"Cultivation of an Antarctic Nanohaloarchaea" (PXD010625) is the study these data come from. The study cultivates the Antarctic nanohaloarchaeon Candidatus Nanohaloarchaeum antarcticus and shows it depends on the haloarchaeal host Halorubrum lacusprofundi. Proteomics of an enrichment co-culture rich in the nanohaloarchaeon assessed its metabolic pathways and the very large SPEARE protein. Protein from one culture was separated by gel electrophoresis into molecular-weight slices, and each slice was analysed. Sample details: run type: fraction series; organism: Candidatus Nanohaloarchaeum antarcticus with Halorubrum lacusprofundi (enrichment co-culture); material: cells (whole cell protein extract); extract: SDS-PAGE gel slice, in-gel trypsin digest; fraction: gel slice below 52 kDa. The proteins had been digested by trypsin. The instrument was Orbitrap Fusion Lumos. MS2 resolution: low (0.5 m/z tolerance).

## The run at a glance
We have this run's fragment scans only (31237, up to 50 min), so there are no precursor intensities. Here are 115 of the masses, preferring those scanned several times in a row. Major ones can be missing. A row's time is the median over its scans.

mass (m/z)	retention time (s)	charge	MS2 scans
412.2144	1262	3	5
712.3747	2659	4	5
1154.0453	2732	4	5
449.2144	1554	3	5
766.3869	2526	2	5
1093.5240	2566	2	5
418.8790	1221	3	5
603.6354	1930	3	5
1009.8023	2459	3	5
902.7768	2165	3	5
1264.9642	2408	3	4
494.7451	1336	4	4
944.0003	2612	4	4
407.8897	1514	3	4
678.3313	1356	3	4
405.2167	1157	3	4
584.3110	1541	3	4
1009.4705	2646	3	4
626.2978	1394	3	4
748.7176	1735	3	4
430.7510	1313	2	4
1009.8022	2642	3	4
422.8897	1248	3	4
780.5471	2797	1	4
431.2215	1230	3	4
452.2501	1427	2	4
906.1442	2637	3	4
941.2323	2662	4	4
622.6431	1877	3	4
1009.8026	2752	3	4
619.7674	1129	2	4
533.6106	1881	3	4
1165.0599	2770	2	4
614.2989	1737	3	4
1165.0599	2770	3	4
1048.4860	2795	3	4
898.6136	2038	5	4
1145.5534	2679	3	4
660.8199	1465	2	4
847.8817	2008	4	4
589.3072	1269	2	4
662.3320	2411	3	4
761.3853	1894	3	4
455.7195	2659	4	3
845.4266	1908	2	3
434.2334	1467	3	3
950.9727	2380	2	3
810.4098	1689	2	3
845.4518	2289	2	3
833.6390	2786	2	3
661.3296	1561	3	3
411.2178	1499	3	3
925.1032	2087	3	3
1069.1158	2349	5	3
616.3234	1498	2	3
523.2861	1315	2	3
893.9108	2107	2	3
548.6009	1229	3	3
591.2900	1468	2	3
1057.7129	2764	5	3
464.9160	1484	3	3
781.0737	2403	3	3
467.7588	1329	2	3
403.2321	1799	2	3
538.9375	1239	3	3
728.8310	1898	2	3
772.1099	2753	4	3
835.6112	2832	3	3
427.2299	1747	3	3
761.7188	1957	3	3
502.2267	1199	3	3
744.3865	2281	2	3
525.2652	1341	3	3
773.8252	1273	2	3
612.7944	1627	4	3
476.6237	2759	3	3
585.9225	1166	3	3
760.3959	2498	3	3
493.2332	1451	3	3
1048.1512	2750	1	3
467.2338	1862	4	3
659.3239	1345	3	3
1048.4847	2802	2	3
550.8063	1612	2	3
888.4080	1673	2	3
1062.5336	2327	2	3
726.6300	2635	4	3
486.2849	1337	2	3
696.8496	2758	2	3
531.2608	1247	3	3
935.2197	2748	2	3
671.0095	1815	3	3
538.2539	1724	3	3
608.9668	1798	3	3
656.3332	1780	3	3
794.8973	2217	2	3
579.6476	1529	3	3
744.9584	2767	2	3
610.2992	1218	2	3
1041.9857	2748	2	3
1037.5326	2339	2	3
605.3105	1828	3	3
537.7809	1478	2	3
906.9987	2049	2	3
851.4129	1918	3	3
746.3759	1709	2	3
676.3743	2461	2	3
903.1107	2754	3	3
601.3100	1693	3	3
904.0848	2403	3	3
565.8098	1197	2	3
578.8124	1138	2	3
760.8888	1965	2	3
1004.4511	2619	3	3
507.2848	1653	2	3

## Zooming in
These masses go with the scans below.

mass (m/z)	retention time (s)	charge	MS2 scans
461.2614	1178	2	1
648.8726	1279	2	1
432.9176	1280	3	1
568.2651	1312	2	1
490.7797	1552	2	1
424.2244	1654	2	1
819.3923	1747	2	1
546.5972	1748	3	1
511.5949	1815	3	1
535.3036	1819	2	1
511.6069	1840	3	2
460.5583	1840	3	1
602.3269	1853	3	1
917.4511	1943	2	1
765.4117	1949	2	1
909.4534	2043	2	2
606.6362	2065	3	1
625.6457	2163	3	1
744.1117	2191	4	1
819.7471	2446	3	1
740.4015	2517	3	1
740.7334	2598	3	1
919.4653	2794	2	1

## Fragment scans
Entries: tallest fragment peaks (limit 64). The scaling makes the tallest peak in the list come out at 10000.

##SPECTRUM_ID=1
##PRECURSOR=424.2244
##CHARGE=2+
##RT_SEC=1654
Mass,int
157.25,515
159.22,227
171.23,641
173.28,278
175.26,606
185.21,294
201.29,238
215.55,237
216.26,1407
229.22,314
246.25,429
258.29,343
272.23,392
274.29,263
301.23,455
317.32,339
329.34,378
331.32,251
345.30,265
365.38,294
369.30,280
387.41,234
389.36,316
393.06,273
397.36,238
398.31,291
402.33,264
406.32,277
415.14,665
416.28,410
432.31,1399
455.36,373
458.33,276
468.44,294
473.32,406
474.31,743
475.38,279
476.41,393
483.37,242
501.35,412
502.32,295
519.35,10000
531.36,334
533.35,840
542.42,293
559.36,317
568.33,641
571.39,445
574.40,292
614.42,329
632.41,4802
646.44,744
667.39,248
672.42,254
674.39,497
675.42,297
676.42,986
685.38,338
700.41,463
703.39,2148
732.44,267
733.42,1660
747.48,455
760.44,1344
Best hit: SGAISWAR
Reliability: 99%
Peak identities: y1 (175.26) | y2 (246.25) | y3 (432.31) | y4 (519.35) | y5 (632.41) | y6 (703.39) | y7 (760.44) | b3 (216.26) | b4 (329.34) | y2-NH3 (229.22) | y4-H2O (501.35) | y5-H2O (614.42) | b5-H2O (398.31) | W immonium (159.22)

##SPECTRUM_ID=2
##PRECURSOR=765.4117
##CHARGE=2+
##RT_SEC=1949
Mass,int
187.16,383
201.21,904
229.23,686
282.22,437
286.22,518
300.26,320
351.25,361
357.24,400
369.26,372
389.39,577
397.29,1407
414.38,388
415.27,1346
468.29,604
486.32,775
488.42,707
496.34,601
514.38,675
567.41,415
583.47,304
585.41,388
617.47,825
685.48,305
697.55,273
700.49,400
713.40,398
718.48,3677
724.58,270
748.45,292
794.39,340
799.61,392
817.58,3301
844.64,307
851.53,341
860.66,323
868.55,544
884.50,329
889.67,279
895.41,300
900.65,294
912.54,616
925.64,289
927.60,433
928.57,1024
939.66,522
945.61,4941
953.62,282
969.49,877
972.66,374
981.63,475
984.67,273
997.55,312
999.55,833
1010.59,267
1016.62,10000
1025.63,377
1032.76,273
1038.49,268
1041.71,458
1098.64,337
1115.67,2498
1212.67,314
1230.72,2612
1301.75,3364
Best hit: EVADVAQVTEVTIR
Reliability: 99%
Peak identities: y3 (389.39) | y4 (488.42) | y5 (617.47) | y6 (718.48) | y7 (817.58) | y8 (945.61) | y9 (1016.62) | y10 (1115.67) | y11 (1230.72) | y12 (1301.75) | b2 (229.23) | b3 (300.26) | b4 (415.27) | b5 (514.38) | b6 (585.41) | b7 (713.40) | y6-H2O (700.49) | y7-H2O (799.61) | y8-H2O (927.60) | y8-NH3 (928.57) | y9-NH3 (999.55) | y10-NH3 (1098.64) | y11-H2O (1212.67) | b3-H2O (282.22) | b4-H2O (397.29) | b5-H2O (496.34) | b6-H2O (567.41) | b8-H2O (794.39) | b10-NH3 (1025.63) | a2 (201.21) | a5 (486.32) | a7 (685.48)

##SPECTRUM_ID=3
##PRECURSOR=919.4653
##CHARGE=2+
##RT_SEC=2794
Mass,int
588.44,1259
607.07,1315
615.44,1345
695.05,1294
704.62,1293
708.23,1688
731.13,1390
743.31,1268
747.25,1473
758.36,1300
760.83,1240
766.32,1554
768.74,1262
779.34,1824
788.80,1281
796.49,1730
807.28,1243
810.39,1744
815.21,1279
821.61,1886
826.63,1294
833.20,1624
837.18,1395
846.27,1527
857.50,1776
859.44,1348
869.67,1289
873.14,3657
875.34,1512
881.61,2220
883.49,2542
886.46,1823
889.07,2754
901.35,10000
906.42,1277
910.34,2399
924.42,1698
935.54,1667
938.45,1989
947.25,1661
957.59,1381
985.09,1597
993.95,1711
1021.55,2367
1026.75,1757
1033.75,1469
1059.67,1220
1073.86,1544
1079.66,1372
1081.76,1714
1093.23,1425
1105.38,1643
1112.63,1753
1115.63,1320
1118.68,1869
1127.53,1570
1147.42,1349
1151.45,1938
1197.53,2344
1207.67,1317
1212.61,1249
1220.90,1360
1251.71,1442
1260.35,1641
Best hit: no confident match

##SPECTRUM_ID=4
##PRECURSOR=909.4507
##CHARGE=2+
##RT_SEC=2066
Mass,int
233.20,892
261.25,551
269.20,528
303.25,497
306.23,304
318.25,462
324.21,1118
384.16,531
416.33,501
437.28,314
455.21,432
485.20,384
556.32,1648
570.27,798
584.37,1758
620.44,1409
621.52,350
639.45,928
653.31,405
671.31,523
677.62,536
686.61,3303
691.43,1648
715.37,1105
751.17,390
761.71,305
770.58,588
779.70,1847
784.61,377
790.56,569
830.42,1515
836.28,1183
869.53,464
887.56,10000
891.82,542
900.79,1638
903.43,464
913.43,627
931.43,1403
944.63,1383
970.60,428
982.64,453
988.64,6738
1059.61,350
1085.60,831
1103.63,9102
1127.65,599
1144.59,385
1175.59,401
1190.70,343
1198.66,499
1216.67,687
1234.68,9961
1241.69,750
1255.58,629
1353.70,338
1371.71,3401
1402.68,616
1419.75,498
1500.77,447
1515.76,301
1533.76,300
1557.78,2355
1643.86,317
Best hit: FIGEHMDTPVAGFIAGR
Reliability: 99%
Peak identities: y3 (303.25) | y4 (416.33) | y6 (620.44) | y7 (691.43) | y8 (790.56) | y9 (887.56) | y10 (988.64) | y11 (1103.63) | y12 (1234.68) | y13 (1371.71) | y13++ (686.61) | y14 (1500.77) | y15 (1557.78) | y15++ (779.70) | y16++ (836.28) | b2 (261.25) | b3 (318.25) | b5 (584.37) | b6 (715.37) | b7 (830.42) | b8 (931.43) | b10 (1127.65) | b11 (1198.66) | b12 (1255.58) | b13 (1402.68) | b14 (1515.76) | b16 (1643.86) | y9-H2O (869.53) | y10-H2O (970.60) | y11-H2O (1085.60) | y12-H2O (1216.67) | y13-H2O (1353.70) | b8-H2O (913.43) | a2 (233.20) | a5 (556.32) | a8 (903.43) | precursor-H2O++ (900.79) | y6 M+1 (621.52)

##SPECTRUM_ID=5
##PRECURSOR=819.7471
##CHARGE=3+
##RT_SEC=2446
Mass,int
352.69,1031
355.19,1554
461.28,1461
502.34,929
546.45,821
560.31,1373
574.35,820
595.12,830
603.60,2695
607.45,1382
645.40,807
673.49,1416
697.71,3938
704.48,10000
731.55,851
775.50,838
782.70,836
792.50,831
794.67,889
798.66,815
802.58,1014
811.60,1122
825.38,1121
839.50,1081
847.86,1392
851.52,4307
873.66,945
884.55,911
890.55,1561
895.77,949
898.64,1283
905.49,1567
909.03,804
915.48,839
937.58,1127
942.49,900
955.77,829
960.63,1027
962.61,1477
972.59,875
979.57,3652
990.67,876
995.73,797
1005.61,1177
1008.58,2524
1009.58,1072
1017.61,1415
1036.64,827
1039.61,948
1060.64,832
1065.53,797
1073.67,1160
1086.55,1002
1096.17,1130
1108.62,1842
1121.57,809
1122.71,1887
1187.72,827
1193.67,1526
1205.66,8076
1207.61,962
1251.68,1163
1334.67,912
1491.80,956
Best hit: IAFELVGTEYEPEQFPGLVYR
Reliability: 99%
Peak identities: y5 (607.45) | y6 (704.48) | y7 (851.52) | y8 (979.57) | y9 (1108.62) | y10 (1205.66) | y10++ (603.60) | y11 (1334.67) | b4 (461.28) | b5 (574.35) | b6 (673.49) | b9 (960.63) | b19++ (1060.64) | a6 (645.40) | y16++ or b9-H2O (942.49)

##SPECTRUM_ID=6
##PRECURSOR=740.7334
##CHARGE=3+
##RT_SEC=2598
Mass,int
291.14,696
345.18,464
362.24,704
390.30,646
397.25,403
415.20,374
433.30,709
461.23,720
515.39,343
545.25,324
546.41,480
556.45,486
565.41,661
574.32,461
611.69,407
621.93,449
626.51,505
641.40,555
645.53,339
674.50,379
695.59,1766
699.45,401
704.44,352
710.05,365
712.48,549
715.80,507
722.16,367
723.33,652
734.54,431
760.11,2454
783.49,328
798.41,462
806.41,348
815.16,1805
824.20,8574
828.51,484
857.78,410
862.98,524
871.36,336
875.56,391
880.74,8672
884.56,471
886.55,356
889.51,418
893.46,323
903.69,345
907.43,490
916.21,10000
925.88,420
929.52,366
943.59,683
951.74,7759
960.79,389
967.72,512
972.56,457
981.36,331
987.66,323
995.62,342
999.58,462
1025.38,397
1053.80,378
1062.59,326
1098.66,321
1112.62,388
Best hit: GGGFAAIQEFLLNSVATNVRR
Reliability: 99%
Peak identities: y5 (645.53) | y10++ (565.41) | y11++ (621.93) | y12++ (695.59) | y13++ (760.11) | y14++ (824.20) | y15++ (880.74) | y16++ (916.21) | y17++ (951.74) | b5 (390.30) | b6 (461.23) | b7 (574.32) | y8-H2O (884.56) | y14-H2O++ or y7 (815.16)

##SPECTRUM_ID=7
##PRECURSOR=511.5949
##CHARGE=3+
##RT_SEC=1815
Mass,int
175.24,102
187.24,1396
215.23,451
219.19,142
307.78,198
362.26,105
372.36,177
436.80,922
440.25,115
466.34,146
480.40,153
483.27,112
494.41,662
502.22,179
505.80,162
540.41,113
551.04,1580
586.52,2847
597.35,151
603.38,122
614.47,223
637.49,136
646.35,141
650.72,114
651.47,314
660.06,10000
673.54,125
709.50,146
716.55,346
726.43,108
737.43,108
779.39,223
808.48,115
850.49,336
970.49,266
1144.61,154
Best hit: TLFAIDEEGPRER
Reliability: 99%
Peak identities: y5 (614.47) | y7++ (436.80) | y8++ (494.41) | y9++ (551.04) | y10++ (586.52) | y11++ (660.06) | y12++ (716.55) | b2 (215.23) | y8-NH3 (970.49) | a2 (187.24)

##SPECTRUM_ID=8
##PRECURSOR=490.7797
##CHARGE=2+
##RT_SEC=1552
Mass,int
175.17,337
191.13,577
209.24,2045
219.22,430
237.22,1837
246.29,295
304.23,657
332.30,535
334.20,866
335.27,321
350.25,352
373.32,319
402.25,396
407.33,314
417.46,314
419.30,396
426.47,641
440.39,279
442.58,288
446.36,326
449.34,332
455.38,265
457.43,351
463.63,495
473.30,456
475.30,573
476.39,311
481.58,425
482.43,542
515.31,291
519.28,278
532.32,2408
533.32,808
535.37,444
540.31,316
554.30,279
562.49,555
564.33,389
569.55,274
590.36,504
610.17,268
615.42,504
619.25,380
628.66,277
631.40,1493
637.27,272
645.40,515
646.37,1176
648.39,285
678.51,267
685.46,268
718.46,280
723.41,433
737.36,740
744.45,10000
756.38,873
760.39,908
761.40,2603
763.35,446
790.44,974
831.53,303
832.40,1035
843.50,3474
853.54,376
Best hit: HVLVLDRE
Reliability: 99%
Peak identities: y2 (304.23) | y3 (419.30) | y4 (532.32) | y5 (631.40) | y6 (744.45) | y7 (843.50) | b2 (237.22) | b3 (350.25) | b4 (449.34) | b5 (562.49) | y3-NH3 (402.25) | y4-NH3 (515.31) | b2-H2O (219.22) | b3-H2O (332.30) | a2 (209.24) | y4 M+1 (533.32)

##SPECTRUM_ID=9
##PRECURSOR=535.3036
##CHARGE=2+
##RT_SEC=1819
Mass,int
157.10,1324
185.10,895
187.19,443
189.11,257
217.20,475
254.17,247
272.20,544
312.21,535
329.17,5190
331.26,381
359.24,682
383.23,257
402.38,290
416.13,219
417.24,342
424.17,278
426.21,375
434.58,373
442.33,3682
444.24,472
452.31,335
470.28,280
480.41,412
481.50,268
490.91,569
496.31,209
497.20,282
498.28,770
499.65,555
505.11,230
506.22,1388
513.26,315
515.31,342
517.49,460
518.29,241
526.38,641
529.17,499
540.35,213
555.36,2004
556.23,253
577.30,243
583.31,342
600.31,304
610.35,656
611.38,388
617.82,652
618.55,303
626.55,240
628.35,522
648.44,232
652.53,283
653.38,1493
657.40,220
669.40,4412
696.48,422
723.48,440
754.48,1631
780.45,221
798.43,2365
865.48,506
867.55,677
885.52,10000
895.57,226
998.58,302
Best hit: ALSENLLPGR
Reliability: 99%
Peak identities: y3 (329.17) | y4 (442.33) | y5 (555.36) | y6 (669.40) | y7 (798.43) | y8 (885.52) | y9 (998.58) | b2 (185.10) | b3 (272.20) | b5 (515.31) | b6 (628.35) | b9 (895.57) | y3-NH3 (312.21) | y7-H2O (780.45) | b3-H2O (254.17) | b4-H2O (383.23) | b5-H2O (497.20) | b5-NH3 (498.28) | b6-H2O (610.35) | b7-H2O (723.48) | a6 (600.31) | a2 or y1-H2O (157.10) | y5 M+1 (556.23)

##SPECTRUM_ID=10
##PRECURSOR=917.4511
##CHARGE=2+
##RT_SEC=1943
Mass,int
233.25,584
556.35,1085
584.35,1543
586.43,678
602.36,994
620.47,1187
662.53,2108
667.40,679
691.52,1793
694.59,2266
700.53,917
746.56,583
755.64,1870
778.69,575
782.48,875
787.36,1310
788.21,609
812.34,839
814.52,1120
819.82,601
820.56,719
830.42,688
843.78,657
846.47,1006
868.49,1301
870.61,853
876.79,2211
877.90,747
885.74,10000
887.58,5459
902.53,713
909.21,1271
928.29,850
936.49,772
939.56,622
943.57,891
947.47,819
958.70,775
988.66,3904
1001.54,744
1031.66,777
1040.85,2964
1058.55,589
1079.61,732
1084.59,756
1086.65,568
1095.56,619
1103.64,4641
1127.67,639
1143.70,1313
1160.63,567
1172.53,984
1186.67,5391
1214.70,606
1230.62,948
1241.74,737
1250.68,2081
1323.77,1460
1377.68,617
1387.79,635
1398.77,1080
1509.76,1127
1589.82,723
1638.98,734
Relative to scan 4, the neutral mass is about 16.00 Da heavier. The peaks in common include that scan's b5, y6, y7, y9, y10 and y11. Moved by the same mass: that scan's b7 to 846.47, b8 to 947.47, b10 to 1143.70, b11 to 1214.70, y12 to 1250.68.
Best hit: FIGEHM[Oxidation]DTPVAGFIAGR
Reliability: 99%
Peak identities: y6 (620.47) | y7 (691.52) | y9 (887.58) | y10 (988.66) | y11 (1103.64) | y12 (1250.68) | y13 (1387.79) | y13++ (694.59) | y15++ (787.36) | b5 (584.35) | b7 (846.47) | b8 (947.47) | b10 (1143.70) | b11 (1214.70) | y6-H2O (602.36) | y9-NH3 (870.61) | y11-NH3 (1086.65) | a2 (233.25) | a5 (556.35) | a11 (1186.67)

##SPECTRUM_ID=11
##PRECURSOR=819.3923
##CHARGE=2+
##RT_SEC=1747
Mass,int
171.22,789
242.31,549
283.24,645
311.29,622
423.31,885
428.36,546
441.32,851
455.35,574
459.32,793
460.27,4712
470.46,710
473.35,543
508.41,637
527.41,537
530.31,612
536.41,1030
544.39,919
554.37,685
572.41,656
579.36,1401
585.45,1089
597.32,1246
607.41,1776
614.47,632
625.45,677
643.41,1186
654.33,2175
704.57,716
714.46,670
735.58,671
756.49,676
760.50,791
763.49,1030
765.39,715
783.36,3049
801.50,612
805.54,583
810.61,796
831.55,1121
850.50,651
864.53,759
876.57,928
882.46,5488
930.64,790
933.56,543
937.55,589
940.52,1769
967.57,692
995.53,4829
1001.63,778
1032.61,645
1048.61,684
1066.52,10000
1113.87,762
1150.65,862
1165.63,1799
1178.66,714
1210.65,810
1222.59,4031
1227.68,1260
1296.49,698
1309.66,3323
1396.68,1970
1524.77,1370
Best hit: IGASSGVAIVEGHPGDGD
Reliability: 99%
Peak identities: y5 (460.27) | y6 (597.32) | y7 (654.33) | y8 (783.36) | y9 (882.46) | y10 (995.53) | y11 (1066.52) | y12 (1165.63) | y13 (1222.59) | y14 (1309.66) | y15 (1396.68) | y17 (1524.77) | b2 (171.22) | b3 (242.31) | b6 (473.35) | b7 (572.41) | b8 (643.41) | b9 (756.49) | b13 (1178.66) | y6-H2O (579.36) | y8-H2O (765.39) | y9-H2O (864.53) | y11-H2O (1048.61) | b4-H2O (311.29) | b6-H2O (455.35) | b7-H2O (554.37) | b8-H2O (625.45) | b11-NH3 (967.57) | a7 (544.39) | a13 (1150.65) | precursor-H2O++ (810.61)

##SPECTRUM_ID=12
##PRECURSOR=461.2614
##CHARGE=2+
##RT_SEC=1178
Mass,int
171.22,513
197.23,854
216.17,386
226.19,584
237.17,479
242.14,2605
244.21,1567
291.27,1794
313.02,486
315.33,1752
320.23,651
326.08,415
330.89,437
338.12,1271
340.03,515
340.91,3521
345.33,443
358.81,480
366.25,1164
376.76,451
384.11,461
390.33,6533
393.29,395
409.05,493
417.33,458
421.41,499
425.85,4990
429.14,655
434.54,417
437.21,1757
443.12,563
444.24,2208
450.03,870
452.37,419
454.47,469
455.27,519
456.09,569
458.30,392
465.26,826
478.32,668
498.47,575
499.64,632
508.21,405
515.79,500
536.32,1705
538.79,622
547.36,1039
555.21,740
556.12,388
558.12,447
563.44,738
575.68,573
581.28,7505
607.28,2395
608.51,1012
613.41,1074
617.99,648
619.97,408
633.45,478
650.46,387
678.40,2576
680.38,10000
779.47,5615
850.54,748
Best hit: AAVVHEAPK
Reliability: 99%
Peak identities: y2 (244.21) | y3 (315.33) | y4 (444.24) | y5 (581.28) | y5++ (291.27) | y6 (680.38) | y6++ (340.91) | y7 (779.47) | y7++ (390.33) | y8 (850.54) | y8++ (425.85) | b3 (242.14) | b5 (478.32) | b6 (607.28) | b7 (678.40) | y2-H2O (226.19)

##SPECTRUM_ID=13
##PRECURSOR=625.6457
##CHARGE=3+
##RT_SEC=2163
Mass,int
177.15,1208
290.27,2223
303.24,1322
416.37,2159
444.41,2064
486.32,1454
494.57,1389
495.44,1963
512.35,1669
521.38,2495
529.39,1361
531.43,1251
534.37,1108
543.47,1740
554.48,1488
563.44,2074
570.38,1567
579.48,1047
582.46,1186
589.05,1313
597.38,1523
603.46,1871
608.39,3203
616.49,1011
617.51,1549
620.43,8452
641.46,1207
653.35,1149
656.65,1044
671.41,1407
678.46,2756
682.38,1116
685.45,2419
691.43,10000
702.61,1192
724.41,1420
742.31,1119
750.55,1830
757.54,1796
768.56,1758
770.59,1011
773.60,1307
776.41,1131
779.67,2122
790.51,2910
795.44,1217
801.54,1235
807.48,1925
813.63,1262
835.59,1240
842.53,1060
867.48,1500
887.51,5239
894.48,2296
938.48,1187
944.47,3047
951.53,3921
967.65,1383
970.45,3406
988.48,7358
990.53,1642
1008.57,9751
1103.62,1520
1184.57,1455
Against scan 4, this peptide measures about 57.03 Da heavier. The peaks in common include that scan's y3, y4, y6, y7, y8, y11 and y15++. Shifted by that mass: that scan's b5 to 641.46, b10 to 1184.57.
Best hit: [Carbamidomethyl]-FIGEHMDTPVAGFIAGR
Reliability: 60%
Not ruled out: FIGEH[Carbamidomethyl]MDTPVAGFIAGR 15%; FIGE[Carbamidomethyl]HMDTPVAGFIAGR 5%; something else 20%
The site of the modification is ambiguous.
Peak identities for the leading candidate: y3 (303.24) | y4 (416.37) | y5 (563.44) | y6 (620.43) | y7 (691.43) | y8 (790.51) | y11 (1103.62) | y15++ (779.67) | b5 (641.46) | b10 (1184.57) | y6-NH3 (603.46) | b8-H2O (970.45) | b9-H2O++ (534.37) | b15-H2O++ (813.63) | a1 (177.15) | a2 (290.27) | y9++ or b7++ (444.41) | b9++ or y11-H2O++ (543.47) | y9 or b7 (887.51) | b8 or y10 (988.48)

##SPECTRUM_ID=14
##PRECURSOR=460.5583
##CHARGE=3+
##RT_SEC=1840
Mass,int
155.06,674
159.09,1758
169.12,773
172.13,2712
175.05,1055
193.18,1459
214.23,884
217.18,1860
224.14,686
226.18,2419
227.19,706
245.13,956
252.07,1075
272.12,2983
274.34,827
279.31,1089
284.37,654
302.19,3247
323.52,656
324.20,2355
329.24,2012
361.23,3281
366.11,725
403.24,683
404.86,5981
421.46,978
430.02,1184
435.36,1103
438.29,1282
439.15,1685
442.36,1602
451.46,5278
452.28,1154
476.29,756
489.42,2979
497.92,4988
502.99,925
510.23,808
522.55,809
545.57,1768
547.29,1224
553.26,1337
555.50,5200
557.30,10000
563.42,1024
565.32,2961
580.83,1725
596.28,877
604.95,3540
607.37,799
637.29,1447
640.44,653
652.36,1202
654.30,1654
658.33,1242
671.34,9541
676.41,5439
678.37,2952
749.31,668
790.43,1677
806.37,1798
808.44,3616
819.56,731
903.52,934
Best hit: GNVDWHNPVWR
Reliability: 99%
Peak identities: y1 (175.05) | y2 (361.23) | y4 (557.30) | y4++ (279.31) | y5 (671.34) | y6 (808.44) | y6++ (404.86) | y7++ (497.92) | y8++ (555.50) | y9++ (604.95) | b2 (172.13) | b9++ (510.23) | y5-NH3 (654.30) | b2-NH3 (155.06) | b7-H2O++ (403.24) | W immonium (159.09)

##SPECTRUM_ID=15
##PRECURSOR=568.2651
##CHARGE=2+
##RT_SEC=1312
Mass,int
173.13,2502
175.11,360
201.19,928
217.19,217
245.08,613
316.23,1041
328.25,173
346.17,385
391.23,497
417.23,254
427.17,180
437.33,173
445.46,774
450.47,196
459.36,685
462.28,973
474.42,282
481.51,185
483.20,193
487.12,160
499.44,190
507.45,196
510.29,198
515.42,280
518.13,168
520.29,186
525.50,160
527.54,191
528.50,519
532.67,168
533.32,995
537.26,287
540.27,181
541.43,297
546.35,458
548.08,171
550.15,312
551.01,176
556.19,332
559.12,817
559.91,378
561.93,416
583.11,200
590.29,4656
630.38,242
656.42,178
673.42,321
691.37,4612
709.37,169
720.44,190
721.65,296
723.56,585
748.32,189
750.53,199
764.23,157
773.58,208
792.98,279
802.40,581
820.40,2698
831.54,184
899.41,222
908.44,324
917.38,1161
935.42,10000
Best hit: SLDETGAATDR
Reliability: 99%
Peak identities: y1 (175.11) | y3 (391.23) | y4 (462.28) | y5 (533.32) | y6 (590.29) | y7 (691.37) | y7++ (346.17) | y8 (820.40) | y9 (935.42) | b2 (201.19) | b3 (316.23) | b5 (546.35) | y7-H2O (673.42) | y8-H2O (802.40) | y9-H2O (917.38) | a2 (173.13) | a4 (417.23) | precursor-H2O++ (559.12)

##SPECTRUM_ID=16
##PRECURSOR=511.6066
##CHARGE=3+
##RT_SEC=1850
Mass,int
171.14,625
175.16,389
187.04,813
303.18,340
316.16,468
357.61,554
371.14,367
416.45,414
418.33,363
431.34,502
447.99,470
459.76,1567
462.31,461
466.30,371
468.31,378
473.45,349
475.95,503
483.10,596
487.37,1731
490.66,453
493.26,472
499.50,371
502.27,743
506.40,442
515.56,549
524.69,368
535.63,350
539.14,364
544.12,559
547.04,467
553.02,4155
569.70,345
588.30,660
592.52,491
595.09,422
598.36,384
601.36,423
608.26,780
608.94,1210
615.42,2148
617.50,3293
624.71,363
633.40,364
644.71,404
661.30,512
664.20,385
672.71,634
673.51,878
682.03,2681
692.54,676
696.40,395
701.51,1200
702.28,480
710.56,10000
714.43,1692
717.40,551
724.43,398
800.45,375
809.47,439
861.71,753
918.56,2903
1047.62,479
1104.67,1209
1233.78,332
Best hit: none found

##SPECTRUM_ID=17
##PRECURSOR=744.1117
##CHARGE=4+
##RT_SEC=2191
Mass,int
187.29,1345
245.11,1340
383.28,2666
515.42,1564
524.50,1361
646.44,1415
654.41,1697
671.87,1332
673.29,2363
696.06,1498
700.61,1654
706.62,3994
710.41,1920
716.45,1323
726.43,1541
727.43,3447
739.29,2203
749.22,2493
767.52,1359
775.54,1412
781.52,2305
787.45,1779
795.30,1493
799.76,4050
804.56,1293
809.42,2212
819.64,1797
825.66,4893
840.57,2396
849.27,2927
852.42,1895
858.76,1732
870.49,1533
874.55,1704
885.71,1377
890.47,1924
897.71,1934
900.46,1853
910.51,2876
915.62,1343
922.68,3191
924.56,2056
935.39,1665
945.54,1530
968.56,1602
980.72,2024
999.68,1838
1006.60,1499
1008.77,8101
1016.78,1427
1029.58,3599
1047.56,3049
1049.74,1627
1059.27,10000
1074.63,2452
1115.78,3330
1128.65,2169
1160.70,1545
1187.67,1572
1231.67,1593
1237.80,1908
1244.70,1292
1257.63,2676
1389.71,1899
Best hit: EGVDVDELTGDFVTHQAIHTYLTQER
Reliability: 99%
Peak identities: y5 (646.44) | y6 (809.42) | y7 (910.51) | y8 (1047.56) | y8++ (524.50) | y9 (1160.70) | y10 (1231.67) | y13++ (799.76) | y14++ (849.27) | y15++ (922.68) | y17++ (1008.77) | y18++ (1059.27) | y18+++ (706.62) | y19++ (1115.78) | y21++ (1237.80) | y21+++ (825.66) | y22+++ (858.76) | b2 (187.29) | b14++ (739.29) | y8-H2O (1029.58) | y17-H2O++ (999.68) | b4-H2O (383.28)

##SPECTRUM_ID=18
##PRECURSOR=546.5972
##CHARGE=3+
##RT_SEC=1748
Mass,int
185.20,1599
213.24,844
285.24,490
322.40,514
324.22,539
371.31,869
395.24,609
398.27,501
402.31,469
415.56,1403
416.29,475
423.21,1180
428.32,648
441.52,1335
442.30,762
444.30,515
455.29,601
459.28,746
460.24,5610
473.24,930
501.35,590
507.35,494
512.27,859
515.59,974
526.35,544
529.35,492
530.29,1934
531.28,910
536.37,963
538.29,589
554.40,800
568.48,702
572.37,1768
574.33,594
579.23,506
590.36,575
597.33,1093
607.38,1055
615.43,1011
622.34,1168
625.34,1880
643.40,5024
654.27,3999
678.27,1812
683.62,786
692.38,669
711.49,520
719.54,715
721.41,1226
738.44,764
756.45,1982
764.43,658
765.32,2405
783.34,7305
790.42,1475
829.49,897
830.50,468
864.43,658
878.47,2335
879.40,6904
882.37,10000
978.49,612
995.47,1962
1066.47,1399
Same neutral mass as scan 11, in a different charge state and at about the same time. The peaks in common include scan 11's b9, y5, y6, y7, y8, y9, y10 and y11.
Best hit: IGASSGVAIVEGHPGDGD
Reliability: 99%
Peak identities: y5 (460.24) | y6 (597.33) | y7 (654.27) | y8 (783.34) | y9 (882.37) | y10 (995.47) | y11 (1066.47) | b5 (416.29) | b6 (473.24) | b7 (572.37) | b8 (643.40) | b9 (756.45) | b10++ (428.32) | y6-H2O (579.23) | y8-H2O (765.32) | y9-H2O (864.43) | y12-H2O++ (574.33) | b5-H2O (398.27) | b6-H2O (455.29) | b7-H2O (554.40) | b8-H2O (625.34) | b9-H2O (738.44) | b12-H2O++ (512.27) | a8 (615.43)

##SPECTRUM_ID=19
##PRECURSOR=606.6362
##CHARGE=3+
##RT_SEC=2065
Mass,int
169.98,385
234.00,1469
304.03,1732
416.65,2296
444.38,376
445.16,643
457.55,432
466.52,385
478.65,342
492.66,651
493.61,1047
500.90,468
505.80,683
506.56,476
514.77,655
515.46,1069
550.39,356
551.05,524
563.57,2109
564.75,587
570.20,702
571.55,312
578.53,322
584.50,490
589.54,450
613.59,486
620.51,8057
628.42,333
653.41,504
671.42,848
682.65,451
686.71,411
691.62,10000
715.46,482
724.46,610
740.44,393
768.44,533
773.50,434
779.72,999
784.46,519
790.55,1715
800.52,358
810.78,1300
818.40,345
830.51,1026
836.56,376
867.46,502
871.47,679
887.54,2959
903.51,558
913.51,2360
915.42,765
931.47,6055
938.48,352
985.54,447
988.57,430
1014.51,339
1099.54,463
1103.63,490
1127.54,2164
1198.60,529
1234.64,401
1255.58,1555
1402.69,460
Same neutral mass as scan 4, in a different charge state and at about the same time. The peaks in common include that scan's y7, y8, y9, y10, y11, y12, y13++ and y15++.
Best hit: FIGEHMDTPVAGFIAGR
Reliability: 99%
Peak identities: y4 (416.65) | y5 (563.57) | y6 (620.51) | y7 (691.62) | y8 (790.55) | y9 (887.54) | y9++ (444.38) | y10 (988.57) | y11 (1103.63) | y12 (1234.64) | y13++ (686.71) | y15++ (779.72) | b5 (584.50) | b6 (715.46) | b7 (830.51) | b8 (931.47) | b8++ (466.52) | b10 (1127.54) | b11 (1198.60) | b12 (1255.58) | b12++ (628.42) | b13 (1402.69) | b8-H2O (913.51) | y5 M+1 (564.75)

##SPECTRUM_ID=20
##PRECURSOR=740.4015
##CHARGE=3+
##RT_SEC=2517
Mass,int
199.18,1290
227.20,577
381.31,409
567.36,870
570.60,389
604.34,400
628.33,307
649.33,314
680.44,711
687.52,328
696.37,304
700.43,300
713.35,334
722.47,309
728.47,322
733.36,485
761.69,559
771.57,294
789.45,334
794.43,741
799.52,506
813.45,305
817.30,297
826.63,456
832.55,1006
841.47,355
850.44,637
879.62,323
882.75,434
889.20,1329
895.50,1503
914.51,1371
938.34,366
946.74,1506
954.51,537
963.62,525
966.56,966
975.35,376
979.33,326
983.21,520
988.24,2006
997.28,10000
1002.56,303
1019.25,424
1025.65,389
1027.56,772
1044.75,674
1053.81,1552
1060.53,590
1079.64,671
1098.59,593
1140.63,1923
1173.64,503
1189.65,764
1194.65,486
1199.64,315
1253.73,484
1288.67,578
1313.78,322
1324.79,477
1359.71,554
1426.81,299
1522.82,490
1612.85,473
Best hit: IITDLERIADLATNLGEYAK
Reliability: 99%
Peak identities: y3 (381.31) | y5 (567.36) | y6 (680.44) | y7 (794.43) | y8 (895.50) | y9 (966.56) | y10 (1079.64) | y11 (1194.65) | y15++ (832.55) | y16++ (889.20) | y17++ (946.74) | y18++ (997.28) | y19++ (1053.81) | b2 (227.20) | b7 (841.47) | b8 (954.51) | b9 (1025.65) | b10 (1140.63) | b11 (1253.73) | b12 (1324.79) | y18-H2O++ (988.24) | b14-NH3 (1522.82) | a2 (199.18)

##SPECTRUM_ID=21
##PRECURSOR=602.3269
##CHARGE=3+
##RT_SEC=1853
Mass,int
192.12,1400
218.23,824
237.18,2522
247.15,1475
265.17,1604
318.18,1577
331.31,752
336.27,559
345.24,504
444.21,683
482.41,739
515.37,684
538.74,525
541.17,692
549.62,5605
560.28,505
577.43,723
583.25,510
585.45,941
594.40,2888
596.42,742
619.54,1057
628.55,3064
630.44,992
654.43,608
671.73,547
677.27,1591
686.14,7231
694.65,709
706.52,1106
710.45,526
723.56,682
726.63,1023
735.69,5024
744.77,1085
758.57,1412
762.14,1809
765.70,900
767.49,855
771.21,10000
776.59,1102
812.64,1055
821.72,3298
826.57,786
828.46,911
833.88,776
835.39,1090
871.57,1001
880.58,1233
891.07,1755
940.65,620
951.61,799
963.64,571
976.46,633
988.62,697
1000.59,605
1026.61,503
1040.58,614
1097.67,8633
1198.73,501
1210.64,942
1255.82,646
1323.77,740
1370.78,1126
Best hit: YTAVDGTPELKDAIIAK
Reliability: 99%
Peak identities: y2 (218.23) | y3 (331.31) | y4 (444.21) | y5 (515.37) | y6 (630.44) | y7 (758.57) | y8 (871.57) | y9 (1000.59) | y10 (1097.67) | y10++ (549.62) | y11 (1198.73) | y12 (1255.82) | y12++ (628.55) | y13 (1370.78) | y13++ (686.14) | y14++ (735.69) | y15++ (771.21) | y16++ (821.72) | b2 (265.17) | b3 (336.27) | y12-H2O++ (619.54) | y14-H2O++ (726.63) | y15-H2O++ (762.14) | y16-H2O++ (812.64) | b2-H2O (247.15) | b3-H2O (318.18) | a2 (237.18) | precursor-H2O+++ (596.42)

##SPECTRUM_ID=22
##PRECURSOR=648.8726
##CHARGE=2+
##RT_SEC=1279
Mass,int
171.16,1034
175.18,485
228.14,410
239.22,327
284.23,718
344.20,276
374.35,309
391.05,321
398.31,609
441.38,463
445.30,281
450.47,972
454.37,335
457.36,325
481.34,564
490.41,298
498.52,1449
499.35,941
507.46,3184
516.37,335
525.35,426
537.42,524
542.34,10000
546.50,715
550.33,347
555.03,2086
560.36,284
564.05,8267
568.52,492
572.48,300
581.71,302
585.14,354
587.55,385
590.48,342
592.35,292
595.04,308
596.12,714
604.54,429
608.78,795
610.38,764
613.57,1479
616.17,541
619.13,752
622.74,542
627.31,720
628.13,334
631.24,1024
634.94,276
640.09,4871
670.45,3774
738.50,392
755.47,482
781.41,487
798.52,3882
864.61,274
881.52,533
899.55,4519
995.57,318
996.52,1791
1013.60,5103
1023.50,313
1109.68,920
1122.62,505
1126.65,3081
Best hit: AVLNTQKPAAQR
Reliability: 99%
Peak identities: y1 (175.18) | y3 (374.35) | y4 (445.30) | y5 (542.34) | y6 (670.45) | y7 (798.52) | y8 (899.55) | y8++ (450.47) | y9 (1013.60) | y9++ (507.46) | y10 (1126.65) | y10++ (564.05) | y11++ (613.57) | b2 (171.16) | b3 (284.23) | b4 (398.31) | b5 (499.35) | b6 (627.31) | b7 (755.47) | b11 (1122.62) | y5-NH3 (525.35) | y7-NH3 (781.41) | y8-H2O (881.52) | y9-H2O (995.57) | y9-NH3 (996.52) | y9-H2O++ (498.52) | y10-NH3 (1109.68) | y10-H2O++ (555.03) | b5-H2O (481.34) | b6-NH3 (610.38) | b7-NH3 (738.50) | precursor-H2O++ (640.09) | b6 M+1 (628.13)

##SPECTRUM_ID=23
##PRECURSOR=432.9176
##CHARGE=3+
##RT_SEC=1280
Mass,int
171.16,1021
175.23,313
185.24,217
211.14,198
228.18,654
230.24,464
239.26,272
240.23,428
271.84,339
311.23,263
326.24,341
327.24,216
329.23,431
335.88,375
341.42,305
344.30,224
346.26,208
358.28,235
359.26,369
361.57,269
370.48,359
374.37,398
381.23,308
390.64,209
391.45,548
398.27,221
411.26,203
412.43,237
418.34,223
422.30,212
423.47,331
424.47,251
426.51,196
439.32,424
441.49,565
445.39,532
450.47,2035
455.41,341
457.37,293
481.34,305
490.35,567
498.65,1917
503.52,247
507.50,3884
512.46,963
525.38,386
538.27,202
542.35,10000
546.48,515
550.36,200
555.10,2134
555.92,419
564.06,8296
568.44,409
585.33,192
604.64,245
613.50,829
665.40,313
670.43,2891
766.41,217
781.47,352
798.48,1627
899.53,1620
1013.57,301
The same neutral mass as scan 22, at another charge and at about the same time. The peaks in common include that scan's y6, y7, y8, y8++, y9, y9++, y10++ and y11++.
Best hit: AVLNTQKPAAQR
Reliability: 99%
Peak identities: y1 (175.23) | y3 (374.37) | y4 (445.39) | y5 (542.35) | y6 (670.43) | y6++ (335.88) | y7 (798.48) | y8 (899.53) | y8++ (450.47) | y9 (1013.57) | y9++ (507.50) | y10++ (564.06) | y11++ (613.50) | b2 (171.16) | b4 (398.27) | y10-H2O++ (555.10) | b4-NH3 (381.23) | b5-H2O (481.34) | y9-H2O++ or y9-NH3++ (498.65)

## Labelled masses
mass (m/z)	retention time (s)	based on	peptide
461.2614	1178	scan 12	AAVVHEAPK
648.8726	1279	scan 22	AVLNTQKPAAQR
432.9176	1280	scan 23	AVLNTQKPAAQR
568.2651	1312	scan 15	SLDETGAATDR
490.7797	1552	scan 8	HVLVLDRE
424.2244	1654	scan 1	SGAISWAR
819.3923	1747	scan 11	IGASSGVAIVEGHPGDGD
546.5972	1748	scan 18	IGASSGVAIVEGHPGDGD
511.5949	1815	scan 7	TLFAIDEEGPRER
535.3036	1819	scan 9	ALSENLLPGR
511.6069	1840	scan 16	unknown
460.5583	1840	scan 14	GNVDWHNPVWR
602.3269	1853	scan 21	YTAVDGTPELKDAIIAK
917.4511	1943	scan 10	FIGEHM[Oxidation]DTPVAGFIAGR
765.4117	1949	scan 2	EVADVAQVTEVTIR
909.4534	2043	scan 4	FIGEHMDTPVAGFIAGR
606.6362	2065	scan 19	FIGEHMDTPVAGFIAGR
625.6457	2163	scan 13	[Carbamidomethyl]-FIGEHMDTPVAGFIAGR (site uncertain)
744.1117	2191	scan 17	EGVDVDELTGDFVTHQAIHTYLTQER
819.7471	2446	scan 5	IAFELVGTEYEPEQFPGLVYR
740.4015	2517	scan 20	IITDLERIADLATNLGEYAK
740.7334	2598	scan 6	GGGFAAIQEFLLNSVATNVRR
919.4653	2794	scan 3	unknown